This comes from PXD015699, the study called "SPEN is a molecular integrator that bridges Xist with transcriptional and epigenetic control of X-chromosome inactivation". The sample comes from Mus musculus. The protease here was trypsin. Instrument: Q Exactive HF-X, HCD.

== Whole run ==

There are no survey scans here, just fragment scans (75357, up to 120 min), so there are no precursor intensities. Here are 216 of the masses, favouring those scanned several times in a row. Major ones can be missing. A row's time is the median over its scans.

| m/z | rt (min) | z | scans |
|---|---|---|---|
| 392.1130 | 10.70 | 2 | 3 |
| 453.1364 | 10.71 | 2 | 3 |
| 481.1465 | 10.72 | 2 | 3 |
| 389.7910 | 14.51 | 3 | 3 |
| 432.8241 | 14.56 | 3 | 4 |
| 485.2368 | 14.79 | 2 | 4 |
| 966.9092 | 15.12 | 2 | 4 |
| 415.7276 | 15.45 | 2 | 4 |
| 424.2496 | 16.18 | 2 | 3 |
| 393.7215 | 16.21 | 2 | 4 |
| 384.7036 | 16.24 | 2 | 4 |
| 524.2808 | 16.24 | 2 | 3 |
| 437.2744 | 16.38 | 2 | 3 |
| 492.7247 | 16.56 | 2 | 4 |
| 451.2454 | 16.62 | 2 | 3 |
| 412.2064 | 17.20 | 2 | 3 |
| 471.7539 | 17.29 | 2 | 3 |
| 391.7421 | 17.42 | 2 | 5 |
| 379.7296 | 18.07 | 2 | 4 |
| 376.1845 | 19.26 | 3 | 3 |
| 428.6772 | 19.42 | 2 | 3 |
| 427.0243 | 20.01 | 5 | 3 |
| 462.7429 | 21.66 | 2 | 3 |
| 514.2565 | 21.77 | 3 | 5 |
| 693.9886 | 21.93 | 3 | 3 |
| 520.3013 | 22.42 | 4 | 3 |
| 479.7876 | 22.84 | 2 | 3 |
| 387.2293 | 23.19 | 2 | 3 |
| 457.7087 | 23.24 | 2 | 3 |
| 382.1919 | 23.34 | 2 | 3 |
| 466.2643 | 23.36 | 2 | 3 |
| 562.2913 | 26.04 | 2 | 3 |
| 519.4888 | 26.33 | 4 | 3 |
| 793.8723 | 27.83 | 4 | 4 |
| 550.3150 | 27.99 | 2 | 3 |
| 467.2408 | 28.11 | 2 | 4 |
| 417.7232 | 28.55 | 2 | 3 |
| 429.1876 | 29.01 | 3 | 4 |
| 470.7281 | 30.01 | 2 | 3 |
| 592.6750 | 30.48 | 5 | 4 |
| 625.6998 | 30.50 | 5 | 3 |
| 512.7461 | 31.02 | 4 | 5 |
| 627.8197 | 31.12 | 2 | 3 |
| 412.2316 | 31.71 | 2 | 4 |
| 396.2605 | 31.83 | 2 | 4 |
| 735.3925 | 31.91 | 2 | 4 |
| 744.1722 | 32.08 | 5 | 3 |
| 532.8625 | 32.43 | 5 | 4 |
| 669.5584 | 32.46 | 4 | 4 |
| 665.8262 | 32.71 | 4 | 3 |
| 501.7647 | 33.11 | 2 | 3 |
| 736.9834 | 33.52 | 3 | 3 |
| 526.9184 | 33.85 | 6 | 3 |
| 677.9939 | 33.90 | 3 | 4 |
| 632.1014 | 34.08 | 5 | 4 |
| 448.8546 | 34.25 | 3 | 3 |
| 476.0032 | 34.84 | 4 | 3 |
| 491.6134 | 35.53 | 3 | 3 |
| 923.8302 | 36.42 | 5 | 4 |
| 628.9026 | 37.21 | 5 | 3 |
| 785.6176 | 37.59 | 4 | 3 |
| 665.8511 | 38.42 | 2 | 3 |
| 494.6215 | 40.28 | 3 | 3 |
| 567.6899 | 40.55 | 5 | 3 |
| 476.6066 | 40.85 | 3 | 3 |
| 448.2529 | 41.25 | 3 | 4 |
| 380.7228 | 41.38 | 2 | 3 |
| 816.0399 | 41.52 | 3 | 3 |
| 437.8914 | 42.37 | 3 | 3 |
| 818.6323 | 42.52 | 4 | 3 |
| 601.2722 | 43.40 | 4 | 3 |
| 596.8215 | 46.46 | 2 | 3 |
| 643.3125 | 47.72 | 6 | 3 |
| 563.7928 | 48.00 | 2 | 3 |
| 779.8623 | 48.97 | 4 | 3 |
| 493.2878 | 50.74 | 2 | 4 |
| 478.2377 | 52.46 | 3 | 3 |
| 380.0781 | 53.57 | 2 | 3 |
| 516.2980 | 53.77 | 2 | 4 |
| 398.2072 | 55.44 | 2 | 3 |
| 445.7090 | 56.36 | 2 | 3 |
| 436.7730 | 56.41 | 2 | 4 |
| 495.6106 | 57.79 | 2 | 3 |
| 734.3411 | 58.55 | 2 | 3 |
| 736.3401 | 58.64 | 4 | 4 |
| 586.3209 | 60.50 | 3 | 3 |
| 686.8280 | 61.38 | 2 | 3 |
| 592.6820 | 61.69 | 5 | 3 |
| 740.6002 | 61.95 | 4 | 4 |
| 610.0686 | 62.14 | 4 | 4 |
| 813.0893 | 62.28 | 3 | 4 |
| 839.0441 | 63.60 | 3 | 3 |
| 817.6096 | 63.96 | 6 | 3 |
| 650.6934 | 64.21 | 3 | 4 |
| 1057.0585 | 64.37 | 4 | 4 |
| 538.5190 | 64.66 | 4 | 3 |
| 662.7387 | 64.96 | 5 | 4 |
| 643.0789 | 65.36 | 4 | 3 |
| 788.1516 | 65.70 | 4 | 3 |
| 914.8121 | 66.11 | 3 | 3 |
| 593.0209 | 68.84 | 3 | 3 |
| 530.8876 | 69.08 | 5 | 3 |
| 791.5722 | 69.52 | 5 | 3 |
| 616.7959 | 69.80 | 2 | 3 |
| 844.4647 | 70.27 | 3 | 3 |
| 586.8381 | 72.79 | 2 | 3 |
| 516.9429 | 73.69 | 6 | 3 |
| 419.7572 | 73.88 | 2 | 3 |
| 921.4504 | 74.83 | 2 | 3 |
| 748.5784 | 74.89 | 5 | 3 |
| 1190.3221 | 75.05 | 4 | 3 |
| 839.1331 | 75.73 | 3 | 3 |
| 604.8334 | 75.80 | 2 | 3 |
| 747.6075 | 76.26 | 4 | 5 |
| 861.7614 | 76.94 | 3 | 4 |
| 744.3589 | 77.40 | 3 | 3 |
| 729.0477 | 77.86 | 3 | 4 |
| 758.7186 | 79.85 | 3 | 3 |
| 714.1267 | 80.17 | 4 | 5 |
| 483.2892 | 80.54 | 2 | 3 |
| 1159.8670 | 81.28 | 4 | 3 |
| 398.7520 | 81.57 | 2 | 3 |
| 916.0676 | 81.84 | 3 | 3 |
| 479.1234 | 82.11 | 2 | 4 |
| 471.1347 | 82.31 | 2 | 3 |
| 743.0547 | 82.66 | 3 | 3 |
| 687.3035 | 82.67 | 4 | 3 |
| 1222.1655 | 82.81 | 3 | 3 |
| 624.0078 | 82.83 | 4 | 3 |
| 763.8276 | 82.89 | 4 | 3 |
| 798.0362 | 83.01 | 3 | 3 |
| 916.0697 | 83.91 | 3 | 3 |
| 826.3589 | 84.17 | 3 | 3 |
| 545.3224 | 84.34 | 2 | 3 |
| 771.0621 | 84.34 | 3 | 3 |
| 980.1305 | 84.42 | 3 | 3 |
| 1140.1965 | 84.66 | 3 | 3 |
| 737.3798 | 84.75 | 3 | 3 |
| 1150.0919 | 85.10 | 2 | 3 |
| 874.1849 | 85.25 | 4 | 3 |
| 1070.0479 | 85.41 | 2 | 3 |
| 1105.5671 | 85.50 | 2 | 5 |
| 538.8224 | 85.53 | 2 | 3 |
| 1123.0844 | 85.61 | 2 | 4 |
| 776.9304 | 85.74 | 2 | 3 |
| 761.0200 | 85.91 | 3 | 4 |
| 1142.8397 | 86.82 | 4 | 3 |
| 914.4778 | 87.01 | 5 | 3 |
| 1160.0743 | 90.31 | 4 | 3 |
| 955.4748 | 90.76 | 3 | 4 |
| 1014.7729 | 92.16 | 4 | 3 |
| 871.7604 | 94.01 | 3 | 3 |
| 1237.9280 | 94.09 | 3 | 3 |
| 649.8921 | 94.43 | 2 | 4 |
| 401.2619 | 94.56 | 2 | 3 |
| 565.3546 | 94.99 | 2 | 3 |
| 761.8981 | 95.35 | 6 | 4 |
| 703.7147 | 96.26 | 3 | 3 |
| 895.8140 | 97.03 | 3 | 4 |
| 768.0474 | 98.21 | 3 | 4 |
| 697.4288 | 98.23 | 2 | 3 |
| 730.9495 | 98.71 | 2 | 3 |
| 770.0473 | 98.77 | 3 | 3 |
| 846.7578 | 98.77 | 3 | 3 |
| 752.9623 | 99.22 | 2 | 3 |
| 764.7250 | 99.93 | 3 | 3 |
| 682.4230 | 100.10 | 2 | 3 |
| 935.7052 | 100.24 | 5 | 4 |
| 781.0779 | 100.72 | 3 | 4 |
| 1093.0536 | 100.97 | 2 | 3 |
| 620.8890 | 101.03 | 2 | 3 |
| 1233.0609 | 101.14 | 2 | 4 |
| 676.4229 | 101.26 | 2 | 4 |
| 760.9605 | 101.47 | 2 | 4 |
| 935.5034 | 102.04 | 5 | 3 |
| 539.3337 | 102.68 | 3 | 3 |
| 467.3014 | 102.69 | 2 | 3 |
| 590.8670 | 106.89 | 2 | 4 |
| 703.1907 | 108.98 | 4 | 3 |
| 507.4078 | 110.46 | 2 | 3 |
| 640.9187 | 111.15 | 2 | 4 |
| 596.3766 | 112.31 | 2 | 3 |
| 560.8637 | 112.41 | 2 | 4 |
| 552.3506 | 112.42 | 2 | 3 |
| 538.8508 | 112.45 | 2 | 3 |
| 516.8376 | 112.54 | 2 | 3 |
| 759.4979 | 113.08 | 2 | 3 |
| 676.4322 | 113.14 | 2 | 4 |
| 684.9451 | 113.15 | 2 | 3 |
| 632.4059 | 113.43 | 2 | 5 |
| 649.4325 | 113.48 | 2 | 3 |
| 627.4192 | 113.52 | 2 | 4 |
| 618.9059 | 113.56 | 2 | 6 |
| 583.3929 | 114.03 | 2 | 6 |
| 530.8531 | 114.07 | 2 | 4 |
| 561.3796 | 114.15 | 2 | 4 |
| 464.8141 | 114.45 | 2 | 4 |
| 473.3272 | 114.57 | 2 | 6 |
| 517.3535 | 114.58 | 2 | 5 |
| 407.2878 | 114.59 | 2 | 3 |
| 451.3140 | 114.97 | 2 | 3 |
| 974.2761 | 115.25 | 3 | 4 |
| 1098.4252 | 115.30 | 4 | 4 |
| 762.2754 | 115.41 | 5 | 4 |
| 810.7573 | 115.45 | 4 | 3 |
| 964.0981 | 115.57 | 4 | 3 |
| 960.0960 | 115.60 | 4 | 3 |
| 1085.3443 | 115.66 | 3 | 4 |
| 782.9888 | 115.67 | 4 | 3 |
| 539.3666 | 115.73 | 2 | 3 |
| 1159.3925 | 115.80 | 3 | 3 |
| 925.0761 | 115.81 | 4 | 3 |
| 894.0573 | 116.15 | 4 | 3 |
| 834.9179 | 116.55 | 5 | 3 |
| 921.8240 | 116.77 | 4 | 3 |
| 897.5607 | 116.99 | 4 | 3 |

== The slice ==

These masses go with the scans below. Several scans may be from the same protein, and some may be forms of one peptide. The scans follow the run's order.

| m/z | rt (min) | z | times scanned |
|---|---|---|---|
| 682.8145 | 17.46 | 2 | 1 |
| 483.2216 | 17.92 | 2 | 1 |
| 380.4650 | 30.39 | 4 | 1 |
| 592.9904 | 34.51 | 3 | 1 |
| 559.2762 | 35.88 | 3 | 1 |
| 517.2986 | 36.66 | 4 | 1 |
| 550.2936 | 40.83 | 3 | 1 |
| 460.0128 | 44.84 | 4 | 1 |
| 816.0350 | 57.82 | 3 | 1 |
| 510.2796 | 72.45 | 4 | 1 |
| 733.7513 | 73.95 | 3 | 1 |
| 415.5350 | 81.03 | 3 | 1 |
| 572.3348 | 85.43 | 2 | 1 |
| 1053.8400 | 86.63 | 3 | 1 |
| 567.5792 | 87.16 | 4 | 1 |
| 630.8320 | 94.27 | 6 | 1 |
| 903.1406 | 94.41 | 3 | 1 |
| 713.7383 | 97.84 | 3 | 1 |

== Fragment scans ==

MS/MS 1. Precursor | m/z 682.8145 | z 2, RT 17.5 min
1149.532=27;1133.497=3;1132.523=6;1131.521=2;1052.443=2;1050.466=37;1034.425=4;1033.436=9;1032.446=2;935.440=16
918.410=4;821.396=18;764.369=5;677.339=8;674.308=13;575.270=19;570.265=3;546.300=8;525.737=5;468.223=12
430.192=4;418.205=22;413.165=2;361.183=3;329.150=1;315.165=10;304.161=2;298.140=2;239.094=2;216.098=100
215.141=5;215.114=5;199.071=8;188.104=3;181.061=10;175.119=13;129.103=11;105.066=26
Peptide: SQVDNGSMKGGER
Confidence in the match: 0.99
Source protein: Transcription termination factor 2 (Ttf2, Q5NC05)
Fragment annotation: b2 (216.098) | y10 (1050.466) | y11 (1149.532) | y4 (418.205) | y11 2+ (575.270) | y8 (821.396) | y9 (935.440) | y1 (175.119) | precursor-NH3 2+ (674.308) | y9 2+ (468.223) | b3 (315.165) | y10-NH3 (1033.436) | y5 (546.300) | b2-NH3 (199.071) | y6 (677.339) | y10 2+ (525.737) | y7 (764.369) | b4 (430.192) | y9-NH3 (918.410) | y3 (361.183) | a2 (188.104) | b3-NH3 (298.140) | y10-H2O (1032.446) | b4-NH3 (413.165) | y2 (304.161) | y11-H2O (1131.521)

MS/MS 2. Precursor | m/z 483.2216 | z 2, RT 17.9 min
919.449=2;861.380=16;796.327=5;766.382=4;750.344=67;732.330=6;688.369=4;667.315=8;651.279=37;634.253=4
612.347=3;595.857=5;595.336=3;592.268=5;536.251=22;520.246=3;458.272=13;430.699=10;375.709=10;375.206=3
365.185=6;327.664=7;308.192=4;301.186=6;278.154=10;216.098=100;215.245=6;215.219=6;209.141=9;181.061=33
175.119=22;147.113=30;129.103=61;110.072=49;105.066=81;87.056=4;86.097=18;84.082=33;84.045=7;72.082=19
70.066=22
Compared with scan 1, the neutral mass is about 399.19 Da lighter. Shared peaks include scan 1's b2. Shifted by that mass: scan 1's y5 to 147.113 (y1 here), y6 to 278.154 (y2 here), y7 to 365.185 (y3 here), y9 to 536.251 (y5 here), y10 to 651.279 (y6 here).
Peptide: SQVDNGSMK
Confidence in the match: 0.99
Source protein: Transcription termination factor 2 (Ttf2, Q5NC05)
Fragment annotation: b2 (216.098) | y7 (750.344) | y1-H2O (129.103) | y6 (651.279) | imm K-NH3 (84.082) | y1 (147.113) | y5 (536.251) | imm V (72.082) | y8-NH3 (861.380) | y2 (278.154) | y8-H2O 2+ (430.699) | imm Q-NH3 (84.045) | y3 (365.185) | y7-H2O (732.330) | y6-NH3 (634.253) | imm N (87.056)

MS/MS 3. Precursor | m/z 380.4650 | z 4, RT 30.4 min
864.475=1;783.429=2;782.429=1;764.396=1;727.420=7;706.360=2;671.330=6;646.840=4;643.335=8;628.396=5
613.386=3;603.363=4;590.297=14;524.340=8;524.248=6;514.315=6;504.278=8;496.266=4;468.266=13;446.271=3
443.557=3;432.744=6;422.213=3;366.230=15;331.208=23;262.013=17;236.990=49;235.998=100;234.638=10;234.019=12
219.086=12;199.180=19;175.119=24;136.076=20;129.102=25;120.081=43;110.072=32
Peptide: IILDEAHNVKNPR
Confidence in the match: 0.99
Source protein: Transcription termination factor 2 (Ttf2, Q5NC05)
Fragment annotation: imm H (110.072) | y1 (175.119) | a2 (199.180) | y10 2+ (590.297) | y8 2+ (468.266) | y6 (727.420) | y4 (514.315) | y7 2+ (432.744) | y11 2+ (646.840) | y5 (613.386) | internal AHNV (422.213) | y7 (864.475)

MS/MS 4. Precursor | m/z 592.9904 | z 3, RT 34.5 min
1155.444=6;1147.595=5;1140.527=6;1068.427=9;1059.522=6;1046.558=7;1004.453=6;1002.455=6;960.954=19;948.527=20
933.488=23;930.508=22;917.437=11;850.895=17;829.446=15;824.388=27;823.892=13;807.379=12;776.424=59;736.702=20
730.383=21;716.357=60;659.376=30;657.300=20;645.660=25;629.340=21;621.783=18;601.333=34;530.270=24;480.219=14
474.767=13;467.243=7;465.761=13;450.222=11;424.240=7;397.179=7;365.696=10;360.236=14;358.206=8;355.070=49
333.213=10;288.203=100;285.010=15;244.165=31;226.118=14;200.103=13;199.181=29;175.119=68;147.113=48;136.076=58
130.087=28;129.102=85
Peptide: KNRLTYATIDGSVNPK
Confidence in the match: 0.90
Source protein: Transcription termination factor 2 (Ttf2, Q5NC05)
Fragment annotation: y1-H2O (129.102) | y7 (716.357) | imm Y (136.076) | y1 (147.113) | y6 (601.333) | y2 (244.165) | y1-NH3 (130.087) | b8 (948.527) | y8 (829.446) | b2-NH3 (226.118) | b8 2+ (474.767) | b8-H2O 2+ (465.761) | y3 (358.206) | b7 2+ (424.240)

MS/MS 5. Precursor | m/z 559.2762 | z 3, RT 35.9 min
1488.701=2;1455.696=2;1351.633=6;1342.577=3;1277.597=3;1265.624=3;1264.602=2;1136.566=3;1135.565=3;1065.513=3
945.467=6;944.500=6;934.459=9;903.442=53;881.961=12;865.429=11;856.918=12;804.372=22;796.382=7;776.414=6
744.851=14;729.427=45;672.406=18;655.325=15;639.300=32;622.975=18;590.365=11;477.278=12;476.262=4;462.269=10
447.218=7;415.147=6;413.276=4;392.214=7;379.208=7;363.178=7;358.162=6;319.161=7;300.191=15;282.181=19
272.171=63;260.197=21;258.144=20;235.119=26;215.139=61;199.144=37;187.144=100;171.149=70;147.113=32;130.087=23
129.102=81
Peptide: TPSLPDSDSGELSSRK
Confidence in the match: 0.90
Source protein: Enhancer of polycomb homolog 1 (Epc1, Q8C9X6)
Fragment annotation: y1-H2O (129.102) | y12 2+ (639.300) | y1 (147.113) | y1-NH3 (130.087) | a3 (258.144) | y4 (477.278) | y5 (590.365) | y10 (1065.513) | y12 (1277.597)
Probably co-isolated: TIVEEVQDGK (2+, m/z 559.29): b2 (215.139) | y3 (319.161) | y4 (447.218) | y7 (804.372) | y8 (903.442)

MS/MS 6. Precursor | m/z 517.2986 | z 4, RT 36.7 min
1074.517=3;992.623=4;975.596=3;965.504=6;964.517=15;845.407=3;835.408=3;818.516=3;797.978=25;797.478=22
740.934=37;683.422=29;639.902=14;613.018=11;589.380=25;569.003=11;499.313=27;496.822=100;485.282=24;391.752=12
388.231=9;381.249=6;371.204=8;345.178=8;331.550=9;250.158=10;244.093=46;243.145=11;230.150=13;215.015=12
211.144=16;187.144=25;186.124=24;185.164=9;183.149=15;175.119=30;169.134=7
Peptide: TKDQLDSTGKPLVALPARR
Confidence in the match: 0.99
Source protein: Transcription termination factor 2 (Ttf2, Q5NC05)
Fragment annotation: y9 2+ (496.822) | internal DQ (244.093) | y14 2+ (740.934) | y1 (175.119) | y6 (683.422) | y4 (499.313) | y15 2+ M+1 (797.978) | y11 2+ (589.380) | internal GK (186.124) | y15 2+ (797.478) | internal PL (211.144) | internal PL-CO (183.149) | y12 2+ (639.902) | b2 (230.150) | y7 2+ (391.752) | y17 3+ (613.018) | y4 2+ (250.158) | y9 3+ (331.550) | b3 (345.178) | internal PLVA (381.249) | y9 (992.623) | y9-NH3 (975.596)

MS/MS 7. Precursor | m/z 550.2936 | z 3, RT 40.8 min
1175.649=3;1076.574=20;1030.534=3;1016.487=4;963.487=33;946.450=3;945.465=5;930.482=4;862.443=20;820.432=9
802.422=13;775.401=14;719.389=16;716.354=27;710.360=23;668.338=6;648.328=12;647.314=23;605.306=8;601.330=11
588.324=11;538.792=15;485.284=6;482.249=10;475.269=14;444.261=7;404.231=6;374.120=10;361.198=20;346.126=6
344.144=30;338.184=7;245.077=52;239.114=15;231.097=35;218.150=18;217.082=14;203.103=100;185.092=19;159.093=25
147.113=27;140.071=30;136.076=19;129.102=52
Compared with scan 4, the neutral mass is about 128.09 Da lighter. The peaks in common include scan 4's y1, y6 and y7. Moved by the same mass: scan 4's b8 to 820.432 (b7 here).
Peptide: NRLTYATIDGSVNPK
Confidence in the match: 0.90
Source protein: Transcription termination factor 2 (Ttf2, Q5NC05)
Fragment annotation: y1-H2O (129.102) | y1 (147.113) | y7 (716.354) | imm Y (136.076) | b6 (719.389) | b7-H2O (802.422) | y6 (601.330) | b7 (820.432) | b4 (485.284) | y9 (930.482) | b9-H2O (1030.534)

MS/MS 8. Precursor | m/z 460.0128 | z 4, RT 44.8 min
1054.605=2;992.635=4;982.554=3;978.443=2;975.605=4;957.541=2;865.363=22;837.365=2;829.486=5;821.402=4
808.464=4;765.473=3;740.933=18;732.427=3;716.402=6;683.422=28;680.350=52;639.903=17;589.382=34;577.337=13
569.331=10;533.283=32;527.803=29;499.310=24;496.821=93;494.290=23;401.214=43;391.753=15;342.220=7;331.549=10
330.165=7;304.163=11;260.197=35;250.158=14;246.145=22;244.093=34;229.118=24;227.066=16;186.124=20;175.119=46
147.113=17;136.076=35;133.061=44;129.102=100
Against scan 6, this peptide measures about 229.14 Da lighter. Recurring here: scan 6's y4 2+, y7 2+, y9, y9 2+, y9 3+, y11 2+, y12 2+ and y14 2+.
Peptide: DQLDSTGKPLVALPARR
Confidence in the match: 0.99
Source protein: Transcription termination factor 2 (Ttf2, Q5NC05)
Fragment annotation: y9 2+ (496.821) | y1 (175.119) | y11 2+ (589.382) | b2 (244.093) | y4 (499.310) | internal LD (229.118) | y14 3+ (494.290) | internal GK (186.124) | y14 2+ (740.933) | y12 2+ (639.903) | b2-NH3 (227.066) | y7 2+ (391.753) | y4 2+ (250.158) | y9 3+ (331.549) | y6 2+ (342.220) | y9 (992.635) | y9-NH3 (975.605) | y7-NH3 (765.473)
Probably co-isolated: IIVPQLKGEVQR (3+, m/z 460.62): y6 (716.402) | y7 (829.486) | y8 (957.541) | y9 (1054.605)

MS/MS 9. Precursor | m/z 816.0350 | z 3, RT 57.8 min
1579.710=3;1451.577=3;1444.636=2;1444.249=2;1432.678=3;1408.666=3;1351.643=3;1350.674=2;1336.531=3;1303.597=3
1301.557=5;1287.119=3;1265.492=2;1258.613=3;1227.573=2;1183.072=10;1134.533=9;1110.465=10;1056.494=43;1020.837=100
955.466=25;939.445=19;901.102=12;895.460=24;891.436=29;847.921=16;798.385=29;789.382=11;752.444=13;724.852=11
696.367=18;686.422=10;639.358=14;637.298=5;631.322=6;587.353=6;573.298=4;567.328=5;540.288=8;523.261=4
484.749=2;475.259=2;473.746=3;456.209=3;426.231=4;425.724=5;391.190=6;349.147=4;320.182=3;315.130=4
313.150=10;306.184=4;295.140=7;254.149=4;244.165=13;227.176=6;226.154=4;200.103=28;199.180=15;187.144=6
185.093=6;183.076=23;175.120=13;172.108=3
Peptide: LLGEQYYKDAMEQCHNYNAR
Confidence in the match: 0.90
Source protein: Zinc finger protein ubi-d4 (Dpf2, Q61103)
Fragment annotation: a2 (199.180) | y1 (175.120) | y18 2+ (1110.465) | b2 (227.176) | y5 (637.298) | y4 (523.261) | y11 (1336.531) | y12 (1451.577) | y10 (1265.492)

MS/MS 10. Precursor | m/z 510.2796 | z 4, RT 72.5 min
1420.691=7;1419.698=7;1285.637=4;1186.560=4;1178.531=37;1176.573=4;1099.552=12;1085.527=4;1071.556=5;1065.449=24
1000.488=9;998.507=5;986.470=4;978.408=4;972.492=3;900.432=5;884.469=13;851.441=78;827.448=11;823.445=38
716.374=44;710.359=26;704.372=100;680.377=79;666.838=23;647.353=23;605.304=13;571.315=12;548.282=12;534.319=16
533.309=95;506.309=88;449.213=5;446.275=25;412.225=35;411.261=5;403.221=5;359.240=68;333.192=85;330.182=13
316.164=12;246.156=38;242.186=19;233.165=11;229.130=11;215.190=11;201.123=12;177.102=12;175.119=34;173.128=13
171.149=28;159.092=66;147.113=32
Peptide: LKLSEDERAVYDIFLAR
Confidence in the match: 0.90
Source protein: Transcription termination factor 2 (Ttf2, Q5NC05)
Fragment annotation: y4 (506.309) | y3 (359.240) | y2 (246.156) | y1 (175.119) | b12 2+ (710.359) | b2 (242.186) | b10 2+ (571.315) | y2-NH3 (229.130)
Probably co-isolated: VVRYEGFFSLWK (3+, m/z 510.94): y1 (147.113) | y2 (333.192) | y3 (446.275) | y4 (533.309) | b5 (647.353) | y5 (680.377) | b6 (704.372) | y6 (827.448) | b7 (851.441) | y7 (884.469) | b8 (998.507) | y9 (1176.573)

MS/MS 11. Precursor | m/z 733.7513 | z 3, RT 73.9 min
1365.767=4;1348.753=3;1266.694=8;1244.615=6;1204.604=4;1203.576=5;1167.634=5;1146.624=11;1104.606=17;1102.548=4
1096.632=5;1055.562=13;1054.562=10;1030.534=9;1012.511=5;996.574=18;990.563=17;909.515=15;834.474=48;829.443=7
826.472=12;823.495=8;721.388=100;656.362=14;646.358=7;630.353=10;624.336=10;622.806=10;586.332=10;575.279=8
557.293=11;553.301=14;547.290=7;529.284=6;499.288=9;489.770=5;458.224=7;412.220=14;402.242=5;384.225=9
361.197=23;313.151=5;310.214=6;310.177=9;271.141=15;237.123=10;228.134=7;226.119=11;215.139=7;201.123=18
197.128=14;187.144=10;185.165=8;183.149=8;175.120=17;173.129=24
Peptide: VKDDVVLGLGVNGVLPASGVYK
Confidence in the match: 0.99
Source protein: Enhancer of polycomb homolog 1 (Epc1, Q8C9X6)
Fragment annotation: y7 (721.388) | y8 (834.474) | y7 2+ (361.197) | b10 (996.574) | y11 (1104.606) | y10 (990.563) | internal GVN (271.141) | b6 (656.362) | y5 (553.301) | internal PASGV (412.220) | b8 (826.472) | b5 (557.293) | y6 (624.336) | internal LGVN (384.225) | y2 (310.177) | b13 (1266.694) | internal PASGVY (575.279) | internal GLG (228.134) | b4 (458.224) | internal VLP (310.214) | internal PASG (313.151) | b14 (1365.767) | b14-NH3 (1348.753)

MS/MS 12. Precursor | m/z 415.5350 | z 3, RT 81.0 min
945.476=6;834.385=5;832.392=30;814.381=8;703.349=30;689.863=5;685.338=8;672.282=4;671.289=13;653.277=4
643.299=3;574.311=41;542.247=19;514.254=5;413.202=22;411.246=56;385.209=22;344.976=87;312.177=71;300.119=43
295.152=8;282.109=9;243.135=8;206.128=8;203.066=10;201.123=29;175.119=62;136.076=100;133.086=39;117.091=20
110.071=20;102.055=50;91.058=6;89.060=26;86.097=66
Peptide: unidentified

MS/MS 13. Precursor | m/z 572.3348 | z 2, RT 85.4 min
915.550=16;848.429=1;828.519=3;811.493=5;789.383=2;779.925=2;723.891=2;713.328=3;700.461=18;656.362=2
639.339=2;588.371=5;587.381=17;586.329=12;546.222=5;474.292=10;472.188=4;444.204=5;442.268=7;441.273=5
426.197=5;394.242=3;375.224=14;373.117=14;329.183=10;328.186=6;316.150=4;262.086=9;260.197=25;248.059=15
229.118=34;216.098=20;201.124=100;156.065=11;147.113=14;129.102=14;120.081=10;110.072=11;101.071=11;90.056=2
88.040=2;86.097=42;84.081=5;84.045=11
Peptide: DLSQILVDIK
Confidence in the match: 0.75
Not ruled out: DISQILVDIK (prob. 0.25)
Leucine and isoleucine cannot be told apart here.
Source protein: Enhancer of polycomb homolog 1 (Epc1, Q8C9X6)
Fragment annotation (first sequence): a2 (201.124) | imm L/I (86.097) | b2 (229.118) | y2 (260.197) | internal SQ (216.098) | y6 (700.461) | y5 (587.381) | y8 (915.550) | y1 (147.113) | y3 (375.224) | y1-H2O (129.102) | imm Q (101.071) | imm Q-NH3 (84.045) | internal LSQ (329.183) | y4 (474.292) | internal LSQI (442.268) | internal LVD (328.186) | imm K-NH3 (84.081) | internal ILVD (441.273) | b4-H2O (426.197) | b4 (444.204) | y7-NH3 (811.493) | b3 (316.150) | y7 (828.519) | a1 (88.040)

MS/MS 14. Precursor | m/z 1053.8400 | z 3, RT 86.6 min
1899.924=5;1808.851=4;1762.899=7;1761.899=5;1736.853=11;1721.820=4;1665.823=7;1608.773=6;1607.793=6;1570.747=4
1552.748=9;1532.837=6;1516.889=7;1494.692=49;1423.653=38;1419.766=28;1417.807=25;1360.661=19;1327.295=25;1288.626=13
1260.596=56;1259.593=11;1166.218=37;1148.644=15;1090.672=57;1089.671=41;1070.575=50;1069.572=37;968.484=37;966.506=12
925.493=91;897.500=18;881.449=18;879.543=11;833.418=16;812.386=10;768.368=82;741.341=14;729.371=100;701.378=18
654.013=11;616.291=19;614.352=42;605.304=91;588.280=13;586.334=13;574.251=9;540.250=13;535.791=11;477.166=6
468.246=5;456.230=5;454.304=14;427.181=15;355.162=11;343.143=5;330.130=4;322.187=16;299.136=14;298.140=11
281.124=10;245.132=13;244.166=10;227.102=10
Peptide: RDNMVIPVPEAESNIAYYESIYPGEFR
Confidence in the match: 0.99
Source protein: Enhancer of polycomb homolog 1 (Epc1, Q8C9X6)
Fragment annotation: b6 (729.371) | b8 (925.493) | y5 (605.304) | y6 (768.368) | y10 (1260.596) | y12 (1494.692) | y11 (1423.653) | y8 (968.484) | b5 (616.291) | a6 (701.378) | y7 (881.449) | a8 (897.500) | b15 2+ (833.418) | y2 (322.187) | internal PEAE (427.181) | y5-NH3 (588.280) | b16 (1736.853) | internal PEA (298.140) | internal PE (227.102) | b14 (1552.748) | b15 (1665.823) | b17 (1899.924) | y14 (1721.820) | y15 (1808.851) | internal EAE (330.130)

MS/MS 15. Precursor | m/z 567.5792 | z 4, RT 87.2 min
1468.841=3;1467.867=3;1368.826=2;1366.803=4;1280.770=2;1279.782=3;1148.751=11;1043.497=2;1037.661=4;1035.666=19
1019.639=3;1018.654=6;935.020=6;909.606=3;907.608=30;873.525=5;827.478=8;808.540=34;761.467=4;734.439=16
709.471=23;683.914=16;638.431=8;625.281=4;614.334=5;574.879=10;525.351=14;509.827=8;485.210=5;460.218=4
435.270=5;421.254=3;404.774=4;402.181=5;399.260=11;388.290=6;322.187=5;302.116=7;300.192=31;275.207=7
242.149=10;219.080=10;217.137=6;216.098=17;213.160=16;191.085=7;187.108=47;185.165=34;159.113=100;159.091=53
Peptide: SVIVSQWTSMLQVVALHLKK
Confidence in the match: 0.99
Source protein: Transcription termination factor 2 (Ttf2, Q5NC05)
Fragment annotation: a2 (159.113) | imm W (159.091) | b2 (187.108) | y7 (808.540) | internal VI-CO (185.165) | b3 (300.192) | y8 (907.608) | y6 (709.471) | y9 (1035.666) | internal SQ (216.098) | internal VI (213.160) | y12 2+ (683.914) | y13 2+ (734.439) | y4 (525.351) | y10 (1148.751) | b4 (399.260) | internal LQ (242.149) | internal SM (219.080) | y10 2+ (574.879) | y5 (638.431) | y9-NH3 2+ (509.827) | y14 2+ (827.478) | internal SM-CO (191.085) | y2 (275.207) | y16 2+ (935.020) | y3 (388.290) | internal ALH (322.187) | internal ALHL (435.270) | y7 2+ (404.774) | internal SMLQ (460.218) | internal VALH (421.254) | y11 (1279.782) | y13 (1467.867)

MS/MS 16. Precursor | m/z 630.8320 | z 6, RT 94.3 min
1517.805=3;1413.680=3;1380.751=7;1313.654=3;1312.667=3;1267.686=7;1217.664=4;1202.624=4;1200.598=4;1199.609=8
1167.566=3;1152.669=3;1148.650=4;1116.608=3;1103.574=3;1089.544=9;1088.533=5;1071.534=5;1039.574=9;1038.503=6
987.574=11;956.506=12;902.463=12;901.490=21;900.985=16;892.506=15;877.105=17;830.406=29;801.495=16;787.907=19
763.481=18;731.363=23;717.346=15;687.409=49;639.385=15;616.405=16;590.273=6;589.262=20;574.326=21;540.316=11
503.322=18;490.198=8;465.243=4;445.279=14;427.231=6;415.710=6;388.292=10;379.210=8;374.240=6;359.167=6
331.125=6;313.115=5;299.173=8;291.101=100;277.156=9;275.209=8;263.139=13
Peptide: YVDQGGNKRPGAFAIYLEPWHLDIFEFLDLKK
Confidence in the match: 0.90
Source protein: Ribonucleoside-diphosphate reductase large subunit (Rrm1, P07742)
Fragment annotation: b14 2+ (731.363) | y14 2+ M+1 (901.490) | b15 2+ (787.907) | y4 (503.322) | y6 (763.481) | y14 2+ (900.985) | y5 (616.405) | y7 (892.506) | b2 (263.139) | y15-H2O 2+ (956.506) | y3 (388.292) | y8 (1039.574) | y2 (275.209) | y11 (1380.751) | y10 (1267.686) | b21 2+ (1200.598) | y17 2+ (1103.574) | y9 (1152.669)
Probably co-isolated: LANPLYTEWILEAVQK (3+, m/z 630.01): b3 (299.173) | y3 (374.240) | y4 (445.279) | b8 (902.463)

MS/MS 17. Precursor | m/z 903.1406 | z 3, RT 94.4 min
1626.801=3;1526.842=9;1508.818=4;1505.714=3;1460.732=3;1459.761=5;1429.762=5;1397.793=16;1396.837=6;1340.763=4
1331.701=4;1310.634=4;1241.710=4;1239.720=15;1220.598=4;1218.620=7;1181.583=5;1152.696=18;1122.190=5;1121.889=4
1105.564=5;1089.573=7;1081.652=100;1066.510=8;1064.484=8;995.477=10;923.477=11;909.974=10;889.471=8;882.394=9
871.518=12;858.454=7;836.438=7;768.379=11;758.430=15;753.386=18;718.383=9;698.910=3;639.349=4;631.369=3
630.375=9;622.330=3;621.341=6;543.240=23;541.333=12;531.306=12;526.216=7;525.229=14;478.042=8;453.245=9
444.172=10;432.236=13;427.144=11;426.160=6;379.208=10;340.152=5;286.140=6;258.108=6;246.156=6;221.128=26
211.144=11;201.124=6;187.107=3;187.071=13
Peptide: QEGEVPGANLSVEGTSAPLLQVVWAR
Confidence in the match: 0.99
Source protein: Transcription termination factor 2 (Ttf2, Q5NC05)
Fragment annotation: y9 (1081.652) | b5 (543.240) | y10 (1152.696) | y13 (1397.793) | y6 (758.430) | y11 (1239.720) | b5-H2O (525.229) | internal EG (187.071) | y3 (432.236) | y7 (871.518) | y9 2+ (541.333) | y4 (531.306) | internal PL (211.144) | b4-NH3 (427.144) | b10 (995.477) | b4 (444.172) | y14 (1526.842) | y5 (630.375) | internal PGANL (453.245) | b9 (882.394) | b5-NH3 (526.216) | y2 (246.156) | b2 (258.108) | internal LS (201.124) | internal GEV (286.140) | b4-H2O (426.160) | b12 (1181.583) | b13 (1310.634) | y12 (1340.763) | y14-H2O (1508.818) | internal SV (187.107)
Probably co-isolated: TFSYDEIHGQDSGAEDSIAKQIESLETELELR (4+, m/z 903.43): y9 (1089.573) | y10 (1218.620) | y11 (1331.701) | y12 (1459.761)

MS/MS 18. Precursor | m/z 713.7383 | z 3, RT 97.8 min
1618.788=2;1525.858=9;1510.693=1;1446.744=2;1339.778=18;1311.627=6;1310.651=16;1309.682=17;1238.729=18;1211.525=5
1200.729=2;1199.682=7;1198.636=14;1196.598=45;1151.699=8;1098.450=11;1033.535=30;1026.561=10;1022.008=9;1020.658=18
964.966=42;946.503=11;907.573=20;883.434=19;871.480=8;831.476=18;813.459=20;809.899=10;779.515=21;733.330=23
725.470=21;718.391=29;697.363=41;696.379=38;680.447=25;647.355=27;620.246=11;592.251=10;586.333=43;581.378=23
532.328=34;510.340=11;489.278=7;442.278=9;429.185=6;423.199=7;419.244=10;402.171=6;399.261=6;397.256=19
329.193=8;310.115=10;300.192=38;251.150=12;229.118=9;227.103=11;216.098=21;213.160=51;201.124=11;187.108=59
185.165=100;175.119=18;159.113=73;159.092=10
Compared with scan 15, this peptide measures about 128.09 Da lighter. Shared peaks include that scan's b2, b3 and b4. Shifted by that mass: that scan's y4 to 397.256 (y3 here), y5 to 510.340 (y4 here), y6 to 581.378 (y5 here), y7 to 680.447 (y6 here), y8 to 779.515 (y7 here).
Peptide: SVIVSQWTSMLQVVALHLK
Confidence in the match: 0.99
Source protein: Transcription termination factor 2 (Ttf2, Q5NC05)
Fragment annotation: a2 (159.113) | b2 (187.108) | b3 (300.192) | y6 (680.447) | y5 (581.378) | y7 (779.515) | y8 (907.573) | y3 (397.256) | y12 (1339.778) | y9 (1020.658) | y11 (1238.729) | y4 (510.340) | imm W (159.092) | y13 (1525.858) | y10 (1151.699) | b4 (399.261)

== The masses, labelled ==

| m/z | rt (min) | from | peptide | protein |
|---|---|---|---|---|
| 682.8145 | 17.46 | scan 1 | SQVDNGSMKGGER | Ttf2 |
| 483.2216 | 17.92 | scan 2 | SQVDNGSMK | Ttf2 |
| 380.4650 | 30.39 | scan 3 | IILDEAHNVKNPR | Ttf2 |
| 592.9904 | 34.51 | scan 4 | KNRLTYATIDGSVNPK | Ttf2 |
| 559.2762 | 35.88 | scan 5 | TPSLPDSDSGELSSRK | Epc1 |
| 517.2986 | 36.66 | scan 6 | TKDQLDSTGKPLVALPARR | Ttf2 |
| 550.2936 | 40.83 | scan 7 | NRLTYATIDGSVNPK | Ttf2 |
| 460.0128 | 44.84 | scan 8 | DQLDSTGKPLVALPARR | Ttf2 |
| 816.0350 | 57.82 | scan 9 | LLGEQYYKDAMEQCHNYNAR | Dpf2 |
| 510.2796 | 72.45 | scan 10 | LKLSEDERAVYDIFLAR | Ttf2 |
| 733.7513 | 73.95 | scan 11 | VKDDVVLGLGVNGVLPASGVYK | Epc1 |
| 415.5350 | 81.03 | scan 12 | unassigned | - |
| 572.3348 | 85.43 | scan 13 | DLSQILVDIK (I or L uncertain) | Epc1 |
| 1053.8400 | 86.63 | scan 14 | RDNMVIPVPEAESNIAYYESIYPGEFR | Epc1 |
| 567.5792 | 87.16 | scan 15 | SVIVSQWTSMLQVVALHLKK | Ttf2 |
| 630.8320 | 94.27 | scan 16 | YVDQGGNKRPGAFAIYLEPWHLDIFEFLDLKK | Rrm1 |
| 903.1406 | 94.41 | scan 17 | QEGEVPGANLSVEGTSAPLLQVVWAR | Ttf2 |
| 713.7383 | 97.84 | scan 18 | SVIVSQWTSMLQVVALHLK | Ttf2 |

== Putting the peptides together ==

- Scans 1, 2, 3, 4, 6, 7, 8, 10, 15, 17 and 18: 11 peptides of Transcription termination factor 2 (Ttf2, Q5NC05). These scans cover residues 684-722, 772-784, 797-815, 821-837 and 988-1022 of its 1138 residues.
- Scans 5, 11, 13 and 14: 4 peptides of Enhancer of polycomb homolog 1 (Epc1, Q8C9X6). These scans cover residues 69-95, 512-521, 532-547 and 651-672 of its 813 residues.